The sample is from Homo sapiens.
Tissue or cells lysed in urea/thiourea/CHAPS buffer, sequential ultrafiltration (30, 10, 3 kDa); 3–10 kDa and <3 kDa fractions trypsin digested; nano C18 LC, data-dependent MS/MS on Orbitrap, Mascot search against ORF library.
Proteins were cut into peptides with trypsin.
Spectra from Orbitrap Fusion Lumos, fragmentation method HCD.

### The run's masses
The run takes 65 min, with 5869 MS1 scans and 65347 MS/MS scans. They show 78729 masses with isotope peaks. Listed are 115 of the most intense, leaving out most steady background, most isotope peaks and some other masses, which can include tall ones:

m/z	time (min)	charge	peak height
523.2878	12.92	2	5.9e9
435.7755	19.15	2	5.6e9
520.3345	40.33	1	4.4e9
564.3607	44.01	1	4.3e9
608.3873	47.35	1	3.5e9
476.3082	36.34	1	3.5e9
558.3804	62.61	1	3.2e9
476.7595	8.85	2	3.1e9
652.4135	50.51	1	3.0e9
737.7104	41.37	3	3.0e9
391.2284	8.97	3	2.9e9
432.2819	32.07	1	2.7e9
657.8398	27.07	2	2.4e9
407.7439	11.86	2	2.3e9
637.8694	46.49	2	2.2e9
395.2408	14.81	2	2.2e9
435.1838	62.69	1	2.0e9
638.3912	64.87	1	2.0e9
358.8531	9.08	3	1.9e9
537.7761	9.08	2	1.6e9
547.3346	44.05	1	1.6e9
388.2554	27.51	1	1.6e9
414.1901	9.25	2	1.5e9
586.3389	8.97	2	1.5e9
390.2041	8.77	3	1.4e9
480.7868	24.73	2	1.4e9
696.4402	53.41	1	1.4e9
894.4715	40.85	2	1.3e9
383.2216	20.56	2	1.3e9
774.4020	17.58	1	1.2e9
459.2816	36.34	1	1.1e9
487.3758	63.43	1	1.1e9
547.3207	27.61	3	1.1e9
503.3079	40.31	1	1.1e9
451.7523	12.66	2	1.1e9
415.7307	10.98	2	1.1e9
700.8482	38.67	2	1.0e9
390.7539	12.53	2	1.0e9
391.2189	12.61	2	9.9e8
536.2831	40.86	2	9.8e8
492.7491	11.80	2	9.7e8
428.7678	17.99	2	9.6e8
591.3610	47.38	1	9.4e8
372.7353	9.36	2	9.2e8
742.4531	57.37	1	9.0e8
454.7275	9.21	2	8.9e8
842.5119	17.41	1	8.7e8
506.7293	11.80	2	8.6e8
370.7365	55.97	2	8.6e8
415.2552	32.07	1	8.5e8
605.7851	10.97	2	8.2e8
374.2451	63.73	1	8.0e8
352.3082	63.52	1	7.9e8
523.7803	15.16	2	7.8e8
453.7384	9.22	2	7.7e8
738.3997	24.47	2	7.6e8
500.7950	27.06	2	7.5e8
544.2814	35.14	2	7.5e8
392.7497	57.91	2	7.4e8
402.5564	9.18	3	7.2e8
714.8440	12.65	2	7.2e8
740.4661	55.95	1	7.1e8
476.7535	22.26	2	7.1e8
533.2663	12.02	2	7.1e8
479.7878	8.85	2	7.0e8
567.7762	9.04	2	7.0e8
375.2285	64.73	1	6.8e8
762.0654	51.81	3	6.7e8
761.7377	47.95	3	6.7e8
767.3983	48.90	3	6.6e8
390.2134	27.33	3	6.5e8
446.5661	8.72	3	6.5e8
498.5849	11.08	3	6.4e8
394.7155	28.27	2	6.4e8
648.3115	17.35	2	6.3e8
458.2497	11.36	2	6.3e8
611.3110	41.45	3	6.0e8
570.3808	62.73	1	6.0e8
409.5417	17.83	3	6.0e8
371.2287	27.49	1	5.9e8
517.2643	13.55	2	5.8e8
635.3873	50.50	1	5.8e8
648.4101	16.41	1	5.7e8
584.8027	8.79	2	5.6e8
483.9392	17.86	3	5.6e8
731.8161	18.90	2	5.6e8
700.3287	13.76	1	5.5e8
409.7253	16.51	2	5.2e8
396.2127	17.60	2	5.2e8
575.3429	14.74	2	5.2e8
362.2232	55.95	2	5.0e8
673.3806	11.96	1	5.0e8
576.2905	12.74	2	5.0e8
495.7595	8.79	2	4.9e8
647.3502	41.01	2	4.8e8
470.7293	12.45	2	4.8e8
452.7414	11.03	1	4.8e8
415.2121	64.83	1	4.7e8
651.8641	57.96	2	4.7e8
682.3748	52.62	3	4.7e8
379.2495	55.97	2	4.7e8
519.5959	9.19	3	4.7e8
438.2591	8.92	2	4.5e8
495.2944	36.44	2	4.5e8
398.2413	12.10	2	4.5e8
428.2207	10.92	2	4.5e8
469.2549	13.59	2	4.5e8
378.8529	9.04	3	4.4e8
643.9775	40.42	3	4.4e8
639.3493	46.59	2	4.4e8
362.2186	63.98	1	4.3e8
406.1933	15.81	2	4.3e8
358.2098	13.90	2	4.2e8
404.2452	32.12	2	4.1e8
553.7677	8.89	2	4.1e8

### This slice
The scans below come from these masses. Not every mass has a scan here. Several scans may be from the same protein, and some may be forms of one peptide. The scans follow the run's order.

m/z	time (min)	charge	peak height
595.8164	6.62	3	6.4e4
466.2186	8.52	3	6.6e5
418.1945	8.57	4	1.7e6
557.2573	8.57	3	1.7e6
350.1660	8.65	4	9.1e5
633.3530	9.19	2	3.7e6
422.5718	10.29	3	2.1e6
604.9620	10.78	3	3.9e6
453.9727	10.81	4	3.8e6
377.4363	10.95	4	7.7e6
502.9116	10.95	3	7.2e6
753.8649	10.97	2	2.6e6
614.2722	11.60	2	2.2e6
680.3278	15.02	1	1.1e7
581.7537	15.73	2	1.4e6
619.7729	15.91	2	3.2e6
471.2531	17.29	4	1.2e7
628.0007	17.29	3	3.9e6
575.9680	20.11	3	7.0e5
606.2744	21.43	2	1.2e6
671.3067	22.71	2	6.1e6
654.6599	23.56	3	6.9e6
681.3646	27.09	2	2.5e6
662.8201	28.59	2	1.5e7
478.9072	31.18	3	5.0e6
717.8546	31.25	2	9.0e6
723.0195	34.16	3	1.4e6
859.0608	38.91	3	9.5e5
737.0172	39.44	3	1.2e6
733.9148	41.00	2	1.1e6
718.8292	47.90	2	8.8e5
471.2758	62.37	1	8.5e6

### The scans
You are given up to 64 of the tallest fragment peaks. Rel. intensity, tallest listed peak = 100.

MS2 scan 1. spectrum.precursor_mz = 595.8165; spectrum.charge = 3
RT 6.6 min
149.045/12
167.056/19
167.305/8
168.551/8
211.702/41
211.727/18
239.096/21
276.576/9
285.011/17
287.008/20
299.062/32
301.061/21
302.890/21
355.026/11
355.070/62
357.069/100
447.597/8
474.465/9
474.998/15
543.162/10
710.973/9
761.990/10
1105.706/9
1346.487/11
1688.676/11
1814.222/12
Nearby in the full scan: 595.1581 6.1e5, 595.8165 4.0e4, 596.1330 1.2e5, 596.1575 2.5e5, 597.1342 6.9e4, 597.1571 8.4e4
Explained peaks: none made
Peptide matches: no confident match

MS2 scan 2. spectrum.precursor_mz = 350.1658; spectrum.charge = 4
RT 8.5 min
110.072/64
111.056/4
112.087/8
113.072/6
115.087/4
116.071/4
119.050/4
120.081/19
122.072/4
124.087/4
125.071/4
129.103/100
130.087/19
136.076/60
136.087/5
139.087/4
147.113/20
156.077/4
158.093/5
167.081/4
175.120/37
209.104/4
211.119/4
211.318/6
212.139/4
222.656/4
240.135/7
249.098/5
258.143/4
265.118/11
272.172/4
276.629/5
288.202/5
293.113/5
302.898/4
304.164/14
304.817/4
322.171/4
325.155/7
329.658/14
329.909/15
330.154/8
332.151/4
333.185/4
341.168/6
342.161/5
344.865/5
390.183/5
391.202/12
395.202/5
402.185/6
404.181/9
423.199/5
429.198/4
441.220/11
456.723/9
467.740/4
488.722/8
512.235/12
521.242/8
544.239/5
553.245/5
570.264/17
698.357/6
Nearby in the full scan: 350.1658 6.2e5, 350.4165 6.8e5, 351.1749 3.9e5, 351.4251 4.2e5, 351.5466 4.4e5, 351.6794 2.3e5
Explained peaks:
110.072 → imm. H
112.087 → imm. R-NH3
136.076 → imm. Y
158.093 → y1-NH3
175.120 → y1
276.629 → b4^2
304.164 → y2
341.168 → y5-NH3^2
391.202 → y6-CH4SO^2
395.202 → internal KEH
404.181 → b3-NH3
423.199 → y6^2
441.220 → y3
456.723 → y7-CH4SO^2
488.722 → y7^2
521.242 → y8-CH4SO^2
544.239 → y8-H2O^2
553.245 → y8^2
570.264 → y4
698.357 → y5
Peptide matches:
1) KYEMM(+15.99)KEHER at M+1 | highly likely, 95%
From: Nucleobindin-2 (NUCB2, P80303)

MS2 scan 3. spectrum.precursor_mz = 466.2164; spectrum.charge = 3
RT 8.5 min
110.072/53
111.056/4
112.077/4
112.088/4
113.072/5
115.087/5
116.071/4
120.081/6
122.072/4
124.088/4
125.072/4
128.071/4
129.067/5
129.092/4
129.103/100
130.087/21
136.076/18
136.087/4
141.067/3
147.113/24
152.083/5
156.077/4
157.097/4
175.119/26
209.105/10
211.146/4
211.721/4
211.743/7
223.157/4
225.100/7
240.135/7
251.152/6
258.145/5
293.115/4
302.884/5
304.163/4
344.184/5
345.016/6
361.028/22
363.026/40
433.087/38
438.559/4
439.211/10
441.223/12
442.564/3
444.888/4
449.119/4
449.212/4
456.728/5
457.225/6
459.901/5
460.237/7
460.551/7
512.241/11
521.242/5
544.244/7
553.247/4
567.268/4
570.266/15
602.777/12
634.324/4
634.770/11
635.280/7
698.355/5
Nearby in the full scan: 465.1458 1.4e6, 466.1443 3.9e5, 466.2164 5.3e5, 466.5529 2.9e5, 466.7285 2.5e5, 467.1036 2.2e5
Explained peaks:
110.072 → imm. H
112.088 → imm. R-NH3
136.076 → imm. Y
175.119 → y1
304.163 → y2
441.223 → y3
444.888 → parent-CH4SO^3
460.551 → parent-NH3^3
521.242 → y8-CH4SO^2
544.244 → y8-H2O^2
553.247 → y8^2
570.266 → y4
602.777 → y9-CH4SO^2
634.770 → y9^2
698.355 → y5
Peptide matches:
1) KYEM(+15.99)MKEHER | about even, 60%
2) KYEMM(+15.99)KEHER | about even, 40%
From: Nucleobindin-2 (NUCB2, P80303)

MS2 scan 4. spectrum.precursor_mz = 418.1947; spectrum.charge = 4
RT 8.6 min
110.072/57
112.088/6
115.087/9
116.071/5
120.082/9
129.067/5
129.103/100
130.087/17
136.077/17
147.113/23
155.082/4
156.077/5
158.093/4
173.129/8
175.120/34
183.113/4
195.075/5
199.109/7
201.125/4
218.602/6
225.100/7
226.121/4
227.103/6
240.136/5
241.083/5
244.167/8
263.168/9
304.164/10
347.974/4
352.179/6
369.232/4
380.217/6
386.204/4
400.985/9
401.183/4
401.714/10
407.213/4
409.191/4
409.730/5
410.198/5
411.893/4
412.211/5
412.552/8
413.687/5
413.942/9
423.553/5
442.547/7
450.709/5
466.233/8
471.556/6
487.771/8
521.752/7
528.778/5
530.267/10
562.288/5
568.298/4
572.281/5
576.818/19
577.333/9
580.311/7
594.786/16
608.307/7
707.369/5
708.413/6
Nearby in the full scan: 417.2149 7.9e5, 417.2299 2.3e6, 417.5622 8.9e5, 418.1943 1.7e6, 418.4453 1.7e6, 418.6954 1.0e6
Explained peaks:
110.072 → imm. H
112.088 → imm. R-NH3
158.093 → y1-NH3
175.120 → y1
241.083 → b2-NH3
304.164 → y2
352.179 → y5^2
401.714 → y6^2
413.687 → parent-H2O^4
413.942 → parent-NH3^4
442.547 → y10^3
466.233 → y7^2
471.556 → y11^3
521.752 → y8-NH3^2
530.267 → y8^2
572.281 → y4-NH3
594.786 → y9^2
Peptide matches:
1) QESHEQEVNREER | almost certain, 99%
From: Apolipoprotein B receptor (APOBR, Q0VD83)

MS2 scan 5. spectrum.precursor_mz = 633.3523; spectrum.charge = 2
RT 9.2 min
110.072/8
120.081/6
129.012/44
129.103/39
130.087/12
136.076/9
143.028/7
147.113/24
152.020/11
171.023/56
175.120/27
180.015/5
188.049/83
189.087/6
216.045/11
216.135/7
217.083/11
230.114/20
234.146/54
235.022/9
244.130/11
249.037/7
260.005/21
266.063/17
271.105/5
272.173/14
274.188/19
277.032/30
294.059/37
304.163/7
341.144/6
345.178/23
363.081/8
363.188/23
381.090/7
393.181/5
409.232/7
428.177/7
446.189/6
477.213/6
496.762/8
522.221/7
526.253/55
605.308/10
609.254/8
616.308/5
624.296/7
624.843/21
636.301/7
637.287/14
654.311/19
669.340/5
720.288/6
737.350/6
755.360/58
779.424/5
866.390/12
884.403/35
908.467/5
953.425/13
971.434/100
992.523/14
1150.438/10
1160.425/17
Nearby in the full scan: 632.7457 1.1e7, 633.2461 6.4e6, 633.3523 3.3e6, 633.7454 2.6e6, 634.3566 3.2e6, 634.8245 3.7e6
Explained peaks: none made
Peptide matches: none found

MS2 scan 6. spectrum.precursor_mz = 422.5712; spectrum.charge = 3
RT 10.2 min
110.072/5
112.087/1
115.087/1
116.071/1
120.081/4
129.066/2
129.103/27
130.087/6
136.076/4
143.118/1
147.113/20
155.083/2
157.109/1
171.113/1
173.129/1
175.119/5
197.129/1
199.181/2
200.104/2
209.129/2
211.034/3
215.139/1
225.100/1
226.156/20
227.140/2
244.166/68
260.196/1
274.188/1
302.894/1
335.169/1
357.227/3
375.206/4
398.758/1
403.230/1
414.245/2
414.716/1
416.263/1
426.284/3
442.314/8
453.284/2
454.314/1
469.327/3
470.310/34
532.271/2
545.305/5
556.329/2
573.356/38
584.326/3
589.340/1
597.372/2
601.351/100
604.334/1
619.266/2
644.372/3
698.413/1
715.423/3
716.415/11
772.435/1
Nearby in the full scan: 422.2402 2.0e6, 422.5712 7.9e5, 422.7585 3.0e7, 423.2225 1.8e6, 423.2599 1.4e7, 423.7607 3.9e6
Explained peaks:
110.072 → imm. H
112.087 → imm. R-NH3
157.109 → y1-H2O
175.119 → y1
226.156 → b4-NH3^2
274.188 → y2
335.169 → y5^2
403.230 → y3
532.271 → y4
597.372 → b5
716.415 → b6-H2O
Peptide matches:
1) RVVLEHEEVR | more likely than not, 75%
2) anything else | less likely, 25%
From: Coatomer subunit gamma-1 (COPG1, Q9Y678), if the peptide is right

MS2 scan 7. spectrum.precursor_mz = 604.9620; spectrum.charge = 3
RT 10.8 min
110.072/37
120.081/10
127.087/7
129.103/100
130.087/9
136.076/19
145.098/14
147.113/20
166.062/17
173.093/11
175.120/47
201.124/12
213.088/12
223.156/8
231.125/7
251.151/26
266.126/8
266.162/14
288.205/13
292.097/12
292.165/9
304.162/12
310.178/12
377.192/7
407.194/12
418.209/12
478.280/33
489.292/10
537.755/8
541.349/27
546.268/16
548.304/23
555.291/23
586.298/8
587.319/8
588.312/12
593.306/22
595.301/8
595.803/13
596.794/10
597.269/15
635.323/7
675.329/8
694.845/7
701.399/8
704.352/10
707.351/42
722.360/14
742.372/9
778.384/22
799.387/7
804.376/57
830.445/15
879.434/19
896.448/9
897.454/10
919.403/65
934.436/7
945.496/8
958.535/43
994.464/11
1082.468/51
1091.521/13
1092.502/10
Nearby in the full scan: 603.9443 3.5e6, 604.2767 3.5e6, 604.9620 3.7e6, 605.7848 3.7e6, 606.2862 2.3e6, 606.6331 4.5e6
Explained peaks:
110.072 → imm. H
120.081 → imm. F
175.120 → y1
266.162 → b2
478.280 → y4
593.306 → y5
635.323 → b6
704.352 → b7-H2O
707.351 → y6
722.360 → b7
778.384 → y7
879.434 → y8
934.436 → b9
994.464 → y9
1091.521 → y10
Peptide matches:
1) KHTGPNSPDTANDGFVR | almost certain, 99%
From: Heterogeneous nuclear ribonucleoprotein H (HNRNPH1, P31943) (or a close relative)

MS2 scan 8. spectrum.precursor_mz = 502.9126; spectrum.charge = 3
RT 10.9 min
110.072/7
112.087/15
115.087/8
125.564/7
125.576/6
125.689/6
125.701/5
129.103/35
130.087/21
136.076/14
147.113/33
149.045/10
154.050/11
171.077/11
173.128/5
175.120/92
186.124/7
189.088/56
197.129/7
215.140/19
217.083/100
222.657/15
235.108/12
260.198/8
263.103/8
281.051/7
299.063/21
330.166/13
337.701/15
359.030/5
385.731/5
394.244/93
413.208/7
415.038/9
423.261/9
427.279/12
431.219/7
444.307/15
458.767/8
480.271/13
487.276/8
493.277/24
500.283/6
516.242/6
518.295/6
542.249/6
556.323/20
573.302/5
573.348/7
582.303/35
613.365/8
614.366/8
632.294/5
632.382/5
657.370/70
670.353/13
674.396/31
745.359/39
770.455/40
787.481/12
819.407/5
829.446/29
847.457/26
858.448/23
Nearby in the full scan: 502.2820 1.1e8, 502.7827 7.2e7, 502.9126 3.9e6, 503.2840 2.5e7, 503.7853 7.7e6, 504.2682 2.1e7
Explained peaks:
110.072 → imm. H
112.087 → imm. R-NH3
115.087 → a2
136.076 → imm. Y
175.120 → y1
632.294 → y10^2
819.407 → y6
Peptide matches:
1) AATSDLEHYDKTR | highly likely, 90%
From: Nucleobindin-2 (NUCB2, P80303)
Looks chimeric with: SEITELRR, charge 2, m/z 502.28; its peaks: b2 217.083, b3 330.166, y3 444.307, y4 573.348, y5 674.396, y6 787.481, b7 829.446

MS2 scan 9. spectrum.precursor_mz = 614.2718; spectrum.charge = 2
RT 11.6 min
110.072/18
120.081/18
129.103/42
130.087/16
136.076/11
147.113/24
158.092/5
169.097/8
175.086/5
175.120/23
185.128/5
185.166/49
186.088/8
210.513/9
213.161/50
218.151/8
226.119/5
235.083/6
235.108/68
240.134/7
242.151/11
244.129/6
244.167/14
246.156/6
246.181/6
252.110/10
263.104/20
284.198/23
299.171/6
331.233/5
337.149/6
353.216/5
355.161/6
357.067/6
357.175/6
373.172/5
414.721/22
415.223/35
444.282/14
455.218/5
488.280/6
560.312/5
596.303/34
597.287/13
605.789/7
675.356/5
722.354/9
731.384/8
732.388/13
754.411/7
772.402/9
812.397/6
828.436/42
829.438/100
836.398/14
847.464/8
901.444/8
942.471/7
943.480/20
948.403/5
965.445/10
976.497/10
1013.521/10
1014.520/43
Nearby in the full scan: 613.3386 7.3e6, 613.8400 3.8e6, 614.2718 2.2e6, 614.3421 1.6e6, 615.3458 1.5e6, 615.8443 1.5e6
Explained peaks:
120.081 → imm. F
129.103 → y1-H2O
130.087 → y1-NH3
147.113 → y1
235.108 → a2
246.181 → y2
263.104 → b2
488.280 → y4
722.354 → y6
772.402 → y7-CH4SO
836.398 → y7
901.444 → y8-CH4SO
948.403 → y8-NH3
965.445 → y8
Peptide matches:
1) DFENSM(+15.99)NQVK | almost certain, 99%
From: Enoyl-CoA delta isomerase 2 (ECI2, O75521)
Looks chimeric with: VLANPGNSQVAR, charge 2, m/z 613.34; its peaks: y1 175.120, b2 213.161, y2 246.156, b3 284.198, y7 731.384, y8 828.436, y10 1013.521

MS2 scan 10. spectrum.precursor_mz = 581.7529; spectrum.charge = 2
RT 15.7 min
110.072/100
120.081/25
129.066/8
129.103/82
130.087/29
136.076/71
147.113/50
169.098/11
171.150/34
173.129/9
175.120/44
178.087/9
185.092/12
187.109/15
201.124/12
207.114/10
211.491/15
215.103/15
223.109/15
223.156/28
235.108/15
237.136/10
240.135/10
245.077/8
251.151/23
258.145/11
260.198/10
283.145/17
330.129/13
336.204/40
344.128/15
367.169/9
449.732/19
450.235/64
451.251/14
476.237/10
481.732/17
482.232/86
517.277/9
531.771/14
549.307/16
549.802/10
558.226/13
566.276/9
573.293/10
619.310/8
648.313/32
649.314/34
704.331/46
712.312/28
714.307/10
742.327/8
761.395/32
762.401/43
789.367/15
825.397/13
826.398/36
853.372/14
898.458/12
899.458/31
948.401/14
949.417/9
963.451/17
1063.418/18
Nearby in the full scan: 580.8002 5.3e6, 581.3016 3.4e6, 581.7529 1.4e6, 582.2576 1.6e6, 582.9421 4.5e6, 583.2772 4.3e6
Explained peaks:
129.103 → y1-H2O
130.087 → y1-NH3
147.113 → y1
187.109 → a2
215.103 → b2
330.129 → b3
476.237 → y4
704.331 → y6
948.401 → y8
Peptide matches:
1) VDDEPMDVDK | highly likely, 90%
From: Protein Red (IK, Q13123)

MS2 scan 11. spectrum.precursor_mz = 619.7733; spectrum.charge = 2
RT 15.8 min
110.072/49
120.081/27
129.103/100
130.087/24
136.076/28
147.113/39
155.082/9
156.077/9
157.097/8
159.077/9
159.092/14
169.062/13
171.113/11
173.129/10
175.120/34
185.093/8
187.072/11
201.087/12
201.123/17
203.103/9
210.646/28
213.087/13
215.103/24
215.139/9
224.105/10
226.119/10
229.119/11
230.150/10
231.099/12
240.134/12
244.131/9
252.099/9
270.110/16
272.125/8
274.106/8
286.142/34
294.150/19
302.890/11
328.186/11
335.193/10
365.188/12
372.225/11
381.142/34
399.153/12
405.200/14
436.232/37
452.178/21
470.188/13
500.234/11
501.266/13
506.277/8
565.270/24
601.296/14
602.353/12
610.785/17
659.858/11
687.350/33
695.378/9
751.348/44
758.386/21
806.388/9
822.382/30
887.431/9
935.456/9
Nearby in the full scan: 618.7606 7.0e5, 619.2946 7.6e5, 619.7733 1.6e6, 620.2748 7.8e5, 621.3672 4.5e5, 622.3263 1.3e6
Explained peaks:
129.103 → y1-H2O
130.087 → y1-NH3
147.113 → y1
159.077 → a2
159.092 → imm. W
169.062 → b2-H2O
187.072 → b2
230.150 → y2-CH4SO
270.110 → b3-H2O
272.125 → internal EAA
294.150 → y2
365.188 → y3
372.225 → y4-CH4SO
399.153 → b4-H2O
470.188 → b5-H2O
501.266 → y5-CH4SO
565.270 → y5
687.350 → y6-CH4SO
751.348 → y6
758.386 → y7-CH4SO
822.382 → y7
887.431 → y8-CH4SO
Peptide matches:
1) EGTEAWEAAM(+15.99)K | almost certain, 99%
From: Cytoplasmic dynein 1 heavy chain 1 (DYNC1H1, Q14204)

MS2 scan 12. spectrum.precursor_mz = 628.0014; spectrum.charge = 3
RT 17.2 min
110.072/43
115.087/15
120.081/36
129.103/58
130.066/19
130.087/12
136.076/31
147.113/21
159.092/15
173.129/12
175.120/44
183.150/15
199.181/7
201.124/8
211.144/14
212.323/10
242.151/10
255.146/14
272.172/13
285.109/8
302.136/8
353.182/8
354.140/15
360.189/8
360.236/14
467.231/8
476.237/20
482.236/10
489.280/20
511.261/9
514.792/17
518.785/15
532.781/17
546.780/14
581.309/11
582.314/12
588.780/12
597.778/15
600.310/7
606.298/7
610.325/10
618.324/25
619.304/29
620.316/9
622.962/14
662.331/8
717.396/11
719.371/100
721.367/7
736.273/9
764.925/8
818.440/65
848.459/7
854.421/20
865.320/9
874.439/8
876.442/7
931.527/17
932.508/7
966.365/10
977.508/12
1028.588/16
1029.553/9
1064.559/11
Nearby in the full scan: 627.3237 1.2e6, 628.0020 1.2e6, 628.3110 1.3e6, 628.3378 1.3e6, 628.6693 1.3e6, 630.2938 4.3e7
Explained peaks:
110.072 → imm. H
159.092 → imm. W
173.129 → internal VT-CO
175.120 → y1
183.150 → internal PL-CO
201.124 → internal VT
211.144 → internal PL
354.140 → b3
360.189 → y6^2
360.236 → y3
467.231 → b8-H2O^2
476.237 → b8^2
482.236 → b4
489.280 → y4
514.792 → y9^2
532.781 → b9^2
581.309 → b5
582.314 → b10^2
600.310 → y5-H2O
618.324 → y5
719.371 → y6
764.925 → y13^2
818.440 → y7
854.421 → b7
931.527 → y8
1028.588 → y9
1064.559 → b9
Peptide matches:
1) SEHKVWSPLVTEEGKR | almost certain, 99%
From: PDZ and LIM domain protein 1 (PDLIM1, O00151)

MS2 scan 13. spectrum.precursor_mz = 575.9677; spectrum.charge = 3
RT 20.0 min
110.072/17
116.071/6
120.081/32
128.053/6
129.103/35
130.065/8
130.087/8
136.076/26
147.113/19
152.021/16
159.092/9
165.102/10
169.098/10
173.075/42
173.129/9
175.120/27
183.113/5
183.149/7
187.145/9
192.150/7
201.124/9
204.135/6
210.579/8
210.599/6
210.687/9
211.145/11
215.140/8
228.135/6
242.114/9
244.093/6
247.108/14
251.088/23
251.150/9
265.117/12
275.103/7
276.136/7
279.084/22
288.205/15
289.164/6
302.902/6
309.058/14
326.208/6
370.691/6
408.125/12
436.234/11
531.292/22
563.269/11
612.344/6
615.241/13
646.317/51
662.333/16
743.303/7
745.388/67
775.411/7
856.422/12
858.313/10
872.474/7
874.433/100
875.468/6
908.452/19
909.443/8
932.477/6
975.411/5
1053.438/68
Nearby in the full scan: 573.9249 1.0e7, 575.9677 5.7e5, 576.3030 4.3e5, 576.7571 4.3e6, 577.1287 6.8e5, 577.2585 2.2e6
Relative to scan 12, the neutral mass is about 156.10 Da lighter. Moved by the same mass: scan 12's y3 to 204.135 (y2 here), y6 to 563.269 (y5 here), y7 to 662.333 (y6 here), y9 to 872.474 (y8 here).
Explained peaks:
110.072 → imm. H
129.103 → y1-H2O
130.087 → y1-NH3
147.113 → y1
159.092 → imm. W
204.135 → y2
563.269 → y5
662.333 → y6
872.474 → y8
Peptide matches:
1) SEHKVWSPLVTEEGK | highly likely, 90%
From: PDZ and LIM domain protein 1 (PDLIM1, O00151)

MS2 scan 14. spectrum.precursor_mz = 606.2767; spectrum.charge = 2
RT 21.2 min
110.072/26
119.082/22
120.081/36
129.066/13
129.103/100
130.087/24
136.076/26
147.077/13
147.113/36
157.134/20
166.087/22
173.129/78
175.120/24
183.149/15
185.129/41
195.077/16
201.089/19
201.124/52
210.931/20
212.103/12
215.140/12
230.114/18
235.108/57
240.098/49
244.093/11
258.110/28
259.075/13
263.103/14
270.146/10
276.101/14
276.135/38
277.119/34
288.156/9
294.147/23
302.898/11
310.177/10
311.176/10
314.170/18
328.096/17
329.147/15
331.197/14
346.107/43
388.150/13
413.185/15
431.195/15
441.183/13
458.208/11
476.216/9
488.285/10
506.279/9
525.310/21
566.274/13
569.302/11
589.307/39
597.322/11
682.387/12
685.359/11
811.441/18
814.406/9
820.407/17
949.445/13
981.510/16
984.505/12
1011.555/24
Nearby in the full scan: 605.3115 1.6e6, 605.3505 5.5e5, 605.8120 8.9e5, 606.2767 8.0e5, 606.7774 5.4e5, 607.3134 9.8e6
Relative to scan 9, this peptide measures about 15.99 Da lighter. Recurring here: that scan's b2, y1 and y4. Shifted by that mass: scan 9's y7 to 820.407, y8 to 949.445.
Explained peaks:
120.081 → imm. F
129.103 → y1-H2O
130.087 → y1-NH3
147.113 → y1
235.108 → a2
263.103 → b2
488.285 → y4
820.407 → y7
949.445 → y8
Peptide matches:
1) DFENSMNQVK | highly likely, 90%
From: Enoyl-CoA delta isomerase 2 (ECI2, O75521)

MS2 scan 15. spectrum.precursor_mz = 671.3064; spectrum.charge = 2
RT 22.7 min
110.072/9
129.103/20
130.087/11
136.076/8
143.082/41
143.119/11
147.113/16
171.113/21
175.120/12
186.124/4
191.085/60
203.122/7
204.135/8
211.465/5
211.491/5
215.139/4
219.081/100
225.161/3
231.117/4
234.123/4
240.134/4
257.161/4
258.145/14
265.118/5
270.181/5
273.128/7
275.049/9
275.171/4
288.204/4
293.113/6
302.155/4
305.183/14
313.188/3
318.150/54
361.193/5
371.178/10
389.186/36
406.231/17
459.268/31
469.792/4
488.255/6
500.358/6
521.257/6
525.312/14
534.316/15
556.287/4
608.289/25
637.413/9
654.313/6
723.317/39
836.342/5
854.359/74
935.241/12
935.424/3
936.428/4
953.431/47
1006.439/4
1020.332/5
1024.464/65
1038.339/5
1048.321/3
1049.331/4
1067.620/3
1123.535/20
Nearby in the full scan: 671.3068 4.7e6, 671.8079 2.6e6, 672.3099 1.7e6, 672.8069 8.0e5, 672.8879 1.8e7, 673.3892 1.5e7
Explained peaks:
129.103 → y1-H2O
130.087 → y1-NH3
143.119 → internal VA-CO
147.113 → y1
171.113 → internal VA
186.124 → y2-H2O
191.085 → a2
203.122 → internal MV-CO
204.135 → y2
219.081 → b2
231.117 → internal MV
270.181 → internal VAV
302.155 → internal MVA
305.183 → y3
318.150 → b3
361.193 → a4
371.178 → b4-H2O
389.186 → b4
406.231 → y4
488.255 → b5
521.257 → y5
608.289 → y6
723.317 → y7
836.342 → y8-H2O
854.359 → y8
935.424 → y9-H2O
936.428 → y9-H2O M+1
953.431 → y9
1024.464 → y10
1123.535 → y11
Peptide matches:
1) SMVAVMDSDTTGK | almost certain, 99%
From: Calpain small subunit 1 (CAPNS1, P04632)

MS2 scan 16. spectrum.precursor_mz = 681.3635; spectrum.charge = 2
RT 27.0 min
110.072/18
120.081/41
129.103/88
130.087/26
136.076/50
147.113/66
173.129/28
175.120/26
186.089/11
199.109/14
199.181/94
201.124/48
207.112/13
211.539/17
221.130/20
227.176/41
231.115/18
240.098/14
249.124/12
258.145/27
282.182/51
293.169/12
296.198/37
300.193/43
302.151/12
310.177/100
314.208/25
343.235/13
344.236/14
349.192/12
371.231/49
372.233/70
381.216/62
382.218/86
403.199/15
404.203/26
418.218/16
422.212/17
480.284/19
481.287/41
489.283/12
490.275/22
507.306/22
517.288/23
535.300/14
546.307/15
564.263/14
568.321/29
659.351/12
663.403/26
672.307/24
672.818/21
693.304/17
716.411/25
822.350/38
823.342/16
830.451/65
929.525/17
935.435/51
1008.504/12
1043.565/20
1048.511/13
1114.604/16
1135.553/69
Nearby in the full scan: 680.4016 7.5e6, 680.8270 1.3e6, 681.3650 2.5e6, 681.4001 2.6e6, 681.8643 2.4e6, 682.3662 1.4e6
Explained peaks:
129.103 → y1-H2O
130.087 → y1-NH3
147.113 → y1
199.181 → a2
227.176 → b2
296.198 → b3-H2O
314.208 → b3
564.263 → y5
693.304 → y6
822.350 → y7
935.435 → y8
1048.511 → y9
1135.553 → y10
Peptide matches:
1) IISIIEENSESK | almost certain, 98%
From: Coatomer subunit gamma-1 (COPG1, Q9Y678)

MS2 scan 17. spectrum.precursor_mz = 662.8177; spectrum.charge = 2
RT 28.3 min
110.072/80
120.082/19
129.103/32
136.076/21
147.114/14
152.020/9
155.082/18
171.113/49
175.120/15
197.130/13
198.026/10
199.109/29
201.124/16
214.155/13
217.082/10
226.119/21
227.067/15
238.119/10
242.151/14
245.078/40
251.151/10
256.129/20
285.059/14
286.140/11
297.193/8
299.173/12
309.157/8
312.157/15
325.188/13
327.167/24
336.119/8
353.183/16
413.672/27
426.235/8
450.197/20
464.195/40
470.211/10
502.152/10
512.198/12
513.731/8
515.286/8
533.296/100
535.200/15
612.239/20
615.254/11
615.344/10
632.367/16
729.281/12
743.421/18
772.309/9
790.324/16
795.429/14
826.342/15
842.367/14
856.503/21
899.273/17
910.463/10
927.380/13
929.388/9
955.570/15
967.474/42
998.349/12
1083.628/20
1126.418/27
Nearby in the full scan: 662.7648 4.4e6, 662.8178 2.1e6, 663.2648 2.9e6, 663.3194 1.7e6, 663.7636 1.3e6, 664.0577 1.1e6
Explained peaks:
129.103 → y1-H2O
136.076 → imm. Y
147.114 → y1
217.082 → a2
227.067 → b2-H2O
245.078 → b2
286.140 → internal DIG
336.119 → internal GDY
512.198 → b5-H2O
515.286 → y5-H2O
533.296 → y5
615.344 → y6-NH3
632.367 → y6
795.429 → y7
910.463 → y8
967.474 → y9
Peptide matches:
1) EDIGDYVPSTTK | almost certain, 99%
From: Protein Red (IK, Q13123)

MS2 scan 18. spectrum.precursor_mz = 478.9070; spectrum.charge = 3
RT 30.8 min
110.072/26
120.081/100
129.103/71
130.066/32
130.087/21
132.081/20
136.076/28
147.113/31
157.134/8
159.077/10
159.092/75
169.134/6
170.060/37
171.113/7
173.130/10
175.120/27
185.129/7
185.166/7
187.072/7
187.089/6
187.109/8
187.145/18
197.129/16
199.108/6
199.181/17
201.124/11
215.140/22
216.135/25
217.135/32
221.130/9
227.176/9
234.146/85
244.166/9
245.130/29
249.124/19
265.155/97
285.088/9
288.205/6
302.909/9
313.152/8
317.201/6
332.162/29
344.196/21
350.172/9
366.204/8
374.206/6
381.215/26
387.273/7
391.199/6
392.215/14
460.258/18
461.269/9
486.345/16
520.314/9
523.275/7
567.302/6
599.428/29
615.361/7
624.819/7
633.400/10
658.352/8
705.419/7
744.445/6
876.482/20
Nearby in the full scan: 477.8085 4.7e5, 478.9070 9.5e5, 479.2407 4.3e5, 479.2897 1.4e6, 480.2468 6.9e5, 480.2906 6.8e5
Explained peaks:
129.103 → y1-H2O
130.087 → y1-NH3
147.113 → y1
159.092 → imm. W
216.135 → y2-H2O
234.146 → y2
317.201 → y6^2
374.206 → y4-H2O
392.215 → y4
520.314 → y5
523.275 → y9-NH3^2
567.302 → y10^2
624.819 → y11^2
633.400 → y6
876.482 → y8
Peptide matches:
1) WDAWNELKGTSK | almost certain, 99%
From: Acyl-CoA-binding protein (DBI, P07108)

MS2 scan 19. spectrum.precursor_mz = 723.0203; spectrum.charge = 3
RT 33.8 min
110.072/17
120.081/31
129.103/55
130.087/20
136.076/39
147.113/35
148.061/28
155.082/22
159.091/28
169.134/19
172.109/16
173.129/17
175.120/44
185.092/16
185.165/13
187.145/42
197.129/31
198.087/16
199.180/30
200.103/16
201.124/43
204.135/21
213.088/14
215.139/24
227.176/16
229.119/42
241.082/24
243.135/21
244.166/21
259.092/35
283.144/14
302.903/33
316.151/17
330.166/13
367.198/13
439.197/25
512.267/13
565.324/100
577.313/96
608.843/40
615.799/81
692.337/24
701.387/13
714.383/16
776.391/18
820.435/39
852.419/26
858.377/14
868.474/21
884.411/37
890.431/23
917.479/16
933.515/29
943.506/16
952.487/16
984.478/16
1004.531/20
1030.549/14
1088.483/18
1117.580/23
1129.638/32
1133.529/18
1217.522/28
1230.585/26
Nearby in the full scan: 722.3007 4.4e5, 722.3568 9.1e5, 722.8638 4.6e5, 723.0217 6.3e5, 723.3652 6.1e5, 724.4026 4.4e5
Explained peaks: none made
Peptide matches: unknown

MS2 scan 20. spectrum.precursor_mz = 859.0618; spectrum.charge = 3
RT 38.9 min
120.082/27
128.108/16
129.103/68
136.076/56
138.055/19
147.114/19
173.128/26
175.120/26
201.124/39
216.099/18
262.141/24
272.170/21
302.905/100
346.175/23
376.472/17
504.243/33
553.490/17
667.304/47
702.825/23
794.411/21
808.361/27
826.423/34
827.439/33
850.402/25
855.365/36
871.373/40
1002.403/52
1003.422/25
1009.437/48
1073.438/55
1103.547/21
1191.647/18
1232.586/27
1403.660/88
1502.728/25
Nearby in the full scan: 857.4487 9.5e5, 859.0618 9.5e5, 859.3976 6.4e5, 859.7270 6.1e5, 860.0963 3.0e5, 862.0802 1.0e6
Explained peaks:
120.082 → imm. F
129.103 → y1-H2O
136.076 → imm. Y
147.114 → y1
173.128 → a2
201.124 → b2
262.141 → y2
346.175 → b3-H2O
504.243 → y4
667.304 → y5
827.439 → b7
855.365 → y7
1002.403 → y8
1009.437 → y9-CH4SO
1073.438 → y9
1103.547 → b9
1232.586 → b10
1403.660 → b13
1502.728 → b14
Peptide matches:
1) VTYLVHNFEEGGGVAM(+15.99)GMYNQDK | more likely than not, 75%
2) VTYLVHNFEEGGGVAMGM(+15.99)YNQDK | less likely, 25%
From: Isocitrate dehydrogenase [NADP] cytoplasmic (IDH1, O75874)

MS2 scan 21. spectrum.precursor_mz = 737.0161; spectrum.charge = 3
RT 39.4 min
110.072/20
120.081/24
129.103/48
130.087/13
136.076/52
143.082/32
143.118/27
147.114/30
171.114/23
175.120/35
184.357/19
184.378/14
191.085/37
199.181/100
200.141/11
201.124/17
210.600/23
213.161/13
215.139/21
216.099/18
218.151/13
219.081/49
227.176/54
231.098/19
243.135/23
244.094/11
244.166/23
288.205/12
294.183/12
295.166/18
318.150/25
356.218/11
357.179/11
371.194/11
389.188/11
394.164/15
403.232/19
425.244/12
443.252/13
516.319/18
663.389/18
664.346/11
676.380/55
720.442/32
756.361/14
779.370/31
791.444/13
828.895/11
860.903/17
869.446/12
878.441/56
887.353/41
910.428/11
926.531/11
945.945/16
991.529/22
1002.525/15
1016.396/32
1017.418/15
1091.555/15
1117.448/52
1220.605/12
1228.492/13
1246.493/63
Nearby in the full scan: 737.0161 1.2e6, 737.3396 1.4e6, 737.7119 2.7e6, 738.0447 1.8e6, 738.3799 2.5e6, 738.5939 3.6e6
Explained peaks:
120.081 → imm. F
129.103 → y1-H2O
130.087 → y1-NH3
147.114 → y1
191.085 → a2
219.081 → b2
294.183 → y2
318.150 → b3
389.188 → b4
756.361 → y6
828.895 → b16^2
860.903 → y15^2
869.446 → y7
910.428 → y16^2
945.945 → y17^2
Peptide matches:
1) SMVAVM(+15.99)DSDTTGKLGFEEFK at M+1 | highly likely, 90%
From: Calpain small subunit 1 (CAPNS1, P04632)

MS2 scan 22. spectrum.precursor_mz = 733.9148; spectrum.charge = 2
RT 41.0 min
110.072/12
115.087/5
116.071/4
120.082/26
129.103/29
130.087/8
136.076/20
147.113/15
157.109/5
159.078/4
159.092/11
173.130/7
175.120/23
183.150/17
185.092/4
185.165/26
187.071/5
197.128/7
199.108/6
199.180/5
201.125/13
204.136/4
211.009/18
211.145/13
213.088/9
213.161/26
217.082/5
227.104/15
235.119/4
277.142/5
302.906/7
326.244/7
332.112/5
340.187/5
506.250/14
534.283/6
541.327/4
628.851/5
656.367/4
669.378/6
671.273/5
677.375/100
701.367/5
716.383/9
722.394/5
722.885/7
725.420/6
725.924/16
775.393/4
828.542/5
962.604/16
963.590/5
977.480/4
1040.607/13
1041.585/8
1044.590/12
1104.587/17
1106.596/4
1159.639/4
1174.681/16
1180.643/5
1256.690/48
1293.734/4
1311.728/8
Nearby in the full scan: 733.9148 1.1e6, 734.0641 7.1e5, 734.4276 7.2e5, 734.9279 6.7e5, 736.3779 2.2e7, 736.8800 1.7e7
Explained peaks:
157.109 → y1-H2O
175.120 → y1
183.150 → a2
211.145 → b2
326.244 → internal LVL
332.112 → internal DSE
628.851 → y12^2
677.375 → y13^2
828.542 → y8
1159.639 → y11
1256.690 → y12
Peptide matches:
1) IPPDSEATLVLVGR | more likely than not, 75%
2) anything else | less likely, 25%
From: Band 3 anion transport protein (SLC4A1, P02730), if the peptide is right

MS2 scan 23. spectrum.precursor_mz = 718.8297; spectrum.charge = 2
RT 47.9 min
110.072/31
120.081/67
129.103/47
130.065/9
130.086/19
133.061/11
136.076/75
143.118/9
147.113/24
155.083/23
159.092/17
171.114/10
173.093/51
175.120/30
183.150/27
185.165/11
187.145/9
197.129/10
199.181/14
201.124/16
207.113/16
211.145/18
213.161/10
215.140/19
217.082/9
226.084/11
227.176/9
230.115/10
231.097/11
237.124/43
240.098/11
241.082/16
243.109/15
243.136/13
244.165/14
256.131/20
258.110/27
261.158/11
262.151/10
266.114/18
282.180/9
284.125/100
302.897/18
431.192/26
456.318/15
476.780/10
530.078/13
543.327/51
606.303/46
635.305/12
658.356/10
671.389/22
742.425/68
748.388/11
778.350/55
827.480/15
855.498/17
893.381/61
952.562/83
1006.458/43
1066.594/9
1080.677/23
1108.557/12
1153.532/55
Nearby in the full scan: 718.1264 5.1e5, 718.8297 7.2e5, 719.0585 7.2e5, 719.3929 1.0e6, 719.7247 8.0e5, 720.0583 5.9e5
Explained peaks:
120.081 → imm. F
159.092 → imm. W
175.120 → y1
256.131 → a2
262.151 → y2
266.114 → b2-H2O
284.125 → b2
431.192 → b3
606.303 → y5
778.350 → y7
893.381 → y8
1006.458 → y9
1153.532 → y10
Peptide matches:
1) (+26.02)-EQFLDGDGWTSR | highly likely, 85%
2) anything else | less likely, 15%
From: Calreticulin (CALR, P27797)

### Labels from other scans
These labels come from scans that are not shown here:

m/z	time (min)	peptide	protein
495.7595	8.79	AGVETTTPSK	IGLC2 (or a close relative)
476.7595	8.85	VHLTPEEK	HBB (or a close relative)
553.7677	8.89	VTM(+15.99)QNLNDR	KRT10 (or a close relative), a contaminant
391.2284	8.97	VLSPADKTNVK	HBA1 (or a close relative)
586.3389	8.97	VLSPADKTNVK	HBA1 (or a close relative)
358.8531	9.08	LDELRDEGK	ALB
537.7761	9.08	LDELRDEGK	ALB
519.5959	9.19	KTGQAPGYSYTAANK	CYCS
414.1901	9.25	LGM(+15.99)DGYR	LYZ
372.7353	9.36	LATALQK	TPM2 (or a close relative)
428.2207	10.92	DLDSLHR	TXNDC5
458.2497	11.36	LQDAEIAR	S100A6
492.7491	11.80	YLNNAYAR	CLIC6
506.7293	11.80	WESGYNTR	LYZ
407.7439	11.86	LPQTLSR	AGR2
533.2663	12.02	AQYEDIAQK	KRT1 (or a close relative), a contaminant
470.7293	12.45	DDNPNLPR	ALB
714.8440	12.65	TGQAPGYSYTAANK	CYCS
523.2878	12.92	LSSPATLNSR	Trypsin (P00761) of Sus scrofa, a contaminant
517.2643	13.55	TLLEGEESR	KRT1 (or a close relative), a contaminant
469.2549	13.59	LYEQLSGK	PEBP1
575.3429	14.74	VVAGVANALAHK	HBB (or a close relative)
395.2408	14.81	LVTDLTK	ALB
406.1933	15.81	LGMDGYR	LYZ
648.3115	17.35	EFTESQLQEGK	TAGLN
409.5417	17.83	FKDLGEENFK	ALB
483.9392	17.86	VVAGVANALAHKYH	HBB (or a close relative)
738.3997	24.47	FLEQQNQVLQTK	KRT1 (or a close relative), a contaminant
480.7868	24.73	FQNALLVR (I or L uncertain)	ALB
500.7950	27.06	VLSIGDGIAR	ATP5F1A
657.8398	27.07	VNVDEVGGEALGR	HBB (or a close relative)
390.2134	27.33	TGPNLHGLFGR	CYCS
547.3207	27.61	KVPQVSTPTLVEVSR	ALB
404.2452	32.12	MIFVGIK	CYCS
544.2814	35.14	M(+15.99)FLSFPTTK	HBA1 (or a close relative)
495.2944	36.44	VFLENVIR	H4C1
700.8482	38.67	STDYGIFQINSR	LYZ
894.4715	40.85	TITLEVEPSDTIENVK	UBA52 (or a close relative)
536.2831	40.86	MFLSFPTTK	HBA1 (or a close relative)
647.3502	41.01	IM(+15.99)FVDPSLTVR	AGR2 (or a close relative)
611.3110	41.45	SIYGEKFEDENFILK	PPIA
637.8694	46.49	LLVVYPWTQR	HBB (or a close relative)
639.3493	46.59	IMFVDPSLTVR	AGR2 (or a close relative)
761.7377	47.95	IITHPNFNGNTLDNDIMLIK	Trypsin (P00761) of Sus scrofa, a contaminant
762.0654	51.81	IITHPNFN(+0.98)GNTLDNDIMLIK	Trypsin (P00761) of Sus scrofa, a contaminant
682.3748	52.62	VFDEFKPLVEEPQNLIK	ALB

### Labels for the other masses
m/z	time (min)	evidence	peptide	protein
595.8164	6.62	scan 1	unknown	-
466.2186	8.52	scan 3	KYEM(+15.99)MKEHER (site uncertain)	NUCB2
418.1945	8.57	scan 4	QESHEQEVNREER	APOBR
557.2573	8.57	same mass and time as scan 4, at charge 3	QESHEQEVNREER	APOBR
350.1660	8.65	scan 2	KYEMM(+15.99)KEHER at M+1	NUCB2
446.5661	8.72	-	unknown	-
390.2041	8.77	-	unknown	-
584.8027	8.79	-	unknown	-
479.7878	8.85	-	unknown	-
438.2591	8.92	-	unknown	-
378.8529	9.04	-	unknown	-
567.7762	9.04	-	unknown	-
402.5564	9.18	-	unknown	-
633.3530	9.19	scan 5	unknown	-
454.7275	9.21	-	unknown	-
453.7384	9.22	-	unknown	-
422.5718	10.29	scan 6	RVVLEHEEVR (uncertain)	COPG1, if the peptide is right
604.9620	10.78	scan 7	KHTGPNSPDTANDGFVR	HNRNPH1 (or a close relative)
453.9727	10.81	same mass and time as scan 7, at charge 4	KHTGPNSPDTANDGFVR	HNRNPH1 (or a close relative)
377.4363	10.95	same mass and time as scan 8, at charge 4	AATSDLEHYDKTR	NUCB2
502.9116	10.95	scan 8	AATSDLEHYDKTR	NUCB2
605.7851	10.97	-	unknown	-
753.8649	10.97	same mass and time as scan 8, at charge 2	AATSDLEHYDKTR	NUCB2
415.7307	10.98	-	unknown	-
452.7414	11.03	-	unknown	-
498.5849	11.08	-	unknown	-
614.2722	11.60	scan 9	DFENSM(+15.99)NQVK	ECI2
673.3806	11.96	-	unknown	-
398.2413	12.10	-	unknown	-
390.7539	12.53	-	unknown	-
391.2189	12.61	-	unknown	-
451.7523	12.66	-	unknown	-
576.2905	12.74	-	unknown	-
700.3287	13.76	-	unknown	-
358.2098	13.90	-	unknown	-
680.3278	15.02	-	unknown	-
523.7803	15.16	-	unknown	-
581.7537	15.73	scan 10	VDDEPMDVDK	IK
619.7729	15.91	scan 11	EGTEAWEAAM(+15.99)K	DYNC1H1
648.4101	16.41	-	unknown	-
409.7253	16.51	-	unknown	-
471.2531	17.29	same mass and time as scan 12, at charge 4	SEHKVWSPLVTEEGKR	PDLIM1
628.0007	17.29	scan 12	SEHKVWSPLVTEEGKR	PDLIM1
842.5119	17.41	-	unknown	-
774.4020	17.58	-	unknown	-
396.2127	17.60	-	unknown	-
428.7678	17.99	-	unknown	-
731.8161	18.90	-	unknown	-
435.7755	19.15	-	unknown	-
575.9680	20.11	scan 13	SEHKVWSPLVTEEGK	PDLIM1
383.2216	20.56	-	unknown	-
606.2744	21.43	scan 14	DFENSMNQVK	ECI2
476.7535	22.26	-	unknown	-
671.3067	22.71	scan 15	SMVAVMDSDTTGK	CAPNS1
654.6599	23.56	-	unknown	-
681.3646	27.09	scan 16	IISIIEENSESK	COPG1
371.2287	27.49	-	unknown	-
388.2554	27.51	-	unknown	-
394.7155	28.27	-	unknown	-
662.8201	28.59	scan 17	EDIGDYVPSTTK	IK
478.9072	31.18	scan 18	WDAWNELKGTSK	DBI
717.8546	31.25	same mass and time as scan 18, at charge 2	WDAWNELKGTSK	DBI
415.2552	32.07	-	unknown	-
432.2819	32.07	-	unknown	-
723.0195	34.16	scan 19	unknown	-
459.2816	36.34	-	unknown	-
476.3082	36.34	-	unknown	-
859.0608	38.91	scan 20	VTYLVHNFEEGGGVAM(+15.99)GMYNQDK (site uncertain)	IDH1
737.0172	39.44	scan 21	SMVAVM(+15.99)DSDTTGKLGFEEFK at M+1	CAPNS1
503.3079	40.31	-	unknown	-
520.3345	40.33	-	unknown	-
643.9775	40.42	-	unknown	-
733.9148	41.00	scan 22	IPPDSEATLVLVGR (uncertain)	SLC4A1, if the peptide is right
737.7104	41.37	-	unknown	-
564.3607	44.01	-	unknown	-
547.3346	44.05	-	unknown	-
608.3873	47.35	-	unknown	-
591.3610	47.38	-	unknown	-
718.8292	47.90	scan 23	(+26.02)-EQFLDGDGWTSR	CALR
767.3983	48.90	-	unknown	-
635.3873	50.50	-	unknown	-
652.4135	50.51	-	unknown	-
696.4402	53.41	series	probably a PEG-type polymer or detergent, in a series with steps of C2H4O	-
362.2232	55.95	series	probably a PEG-type polymer or detergent, in a series with steps of C2H4O	-
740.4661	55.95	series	probably a PEG-type polymer or detergent, in a series with steps of C2H4O	-
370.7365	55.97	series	probably a PEG-type polymer or detergent, in a series with steps of C2H4O	-
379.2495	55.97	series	probably a PEG-type polymer or detergent, in a series with steps of C2H4O	-
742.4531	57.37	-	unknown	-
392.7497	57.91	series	probably a PEG-type polymer or detergent, in a series with steps of C2H4O	-
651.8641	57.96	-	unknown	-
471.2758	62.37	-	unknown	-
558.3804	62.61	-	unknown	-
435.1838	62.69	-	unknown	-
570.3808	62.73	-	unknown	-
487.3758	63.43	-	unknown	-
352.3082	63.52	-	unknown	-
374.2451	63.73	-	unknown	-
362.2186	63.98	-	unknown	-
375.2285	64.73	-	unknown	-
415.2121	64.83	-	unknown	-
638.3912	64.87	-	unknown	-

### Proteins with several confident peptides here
- Scans 2, 3 and 8: 2 peptides of Nucleobindin-2 (NUCB2, P80303). These scans cover residues 161-173 and 179-188 of its 420 residues.
- Scans 10 and 17: 2 peptides of Protein Red (IK, Q13123). These scans cover residues 320-331 and 389-398 of its 557 residues.
- Scans 12 and 13: 2 peptides of PDZ and LIM domain protein 1 (PDLIM1, O00151). These scans cover residues 84-99 of its 329 residues.
- Scans 15 and 21: 2 peptides of Calpain small subunit 1 (CAPNS1, P04632). These scans cover residues 146-165 of its 268 residues.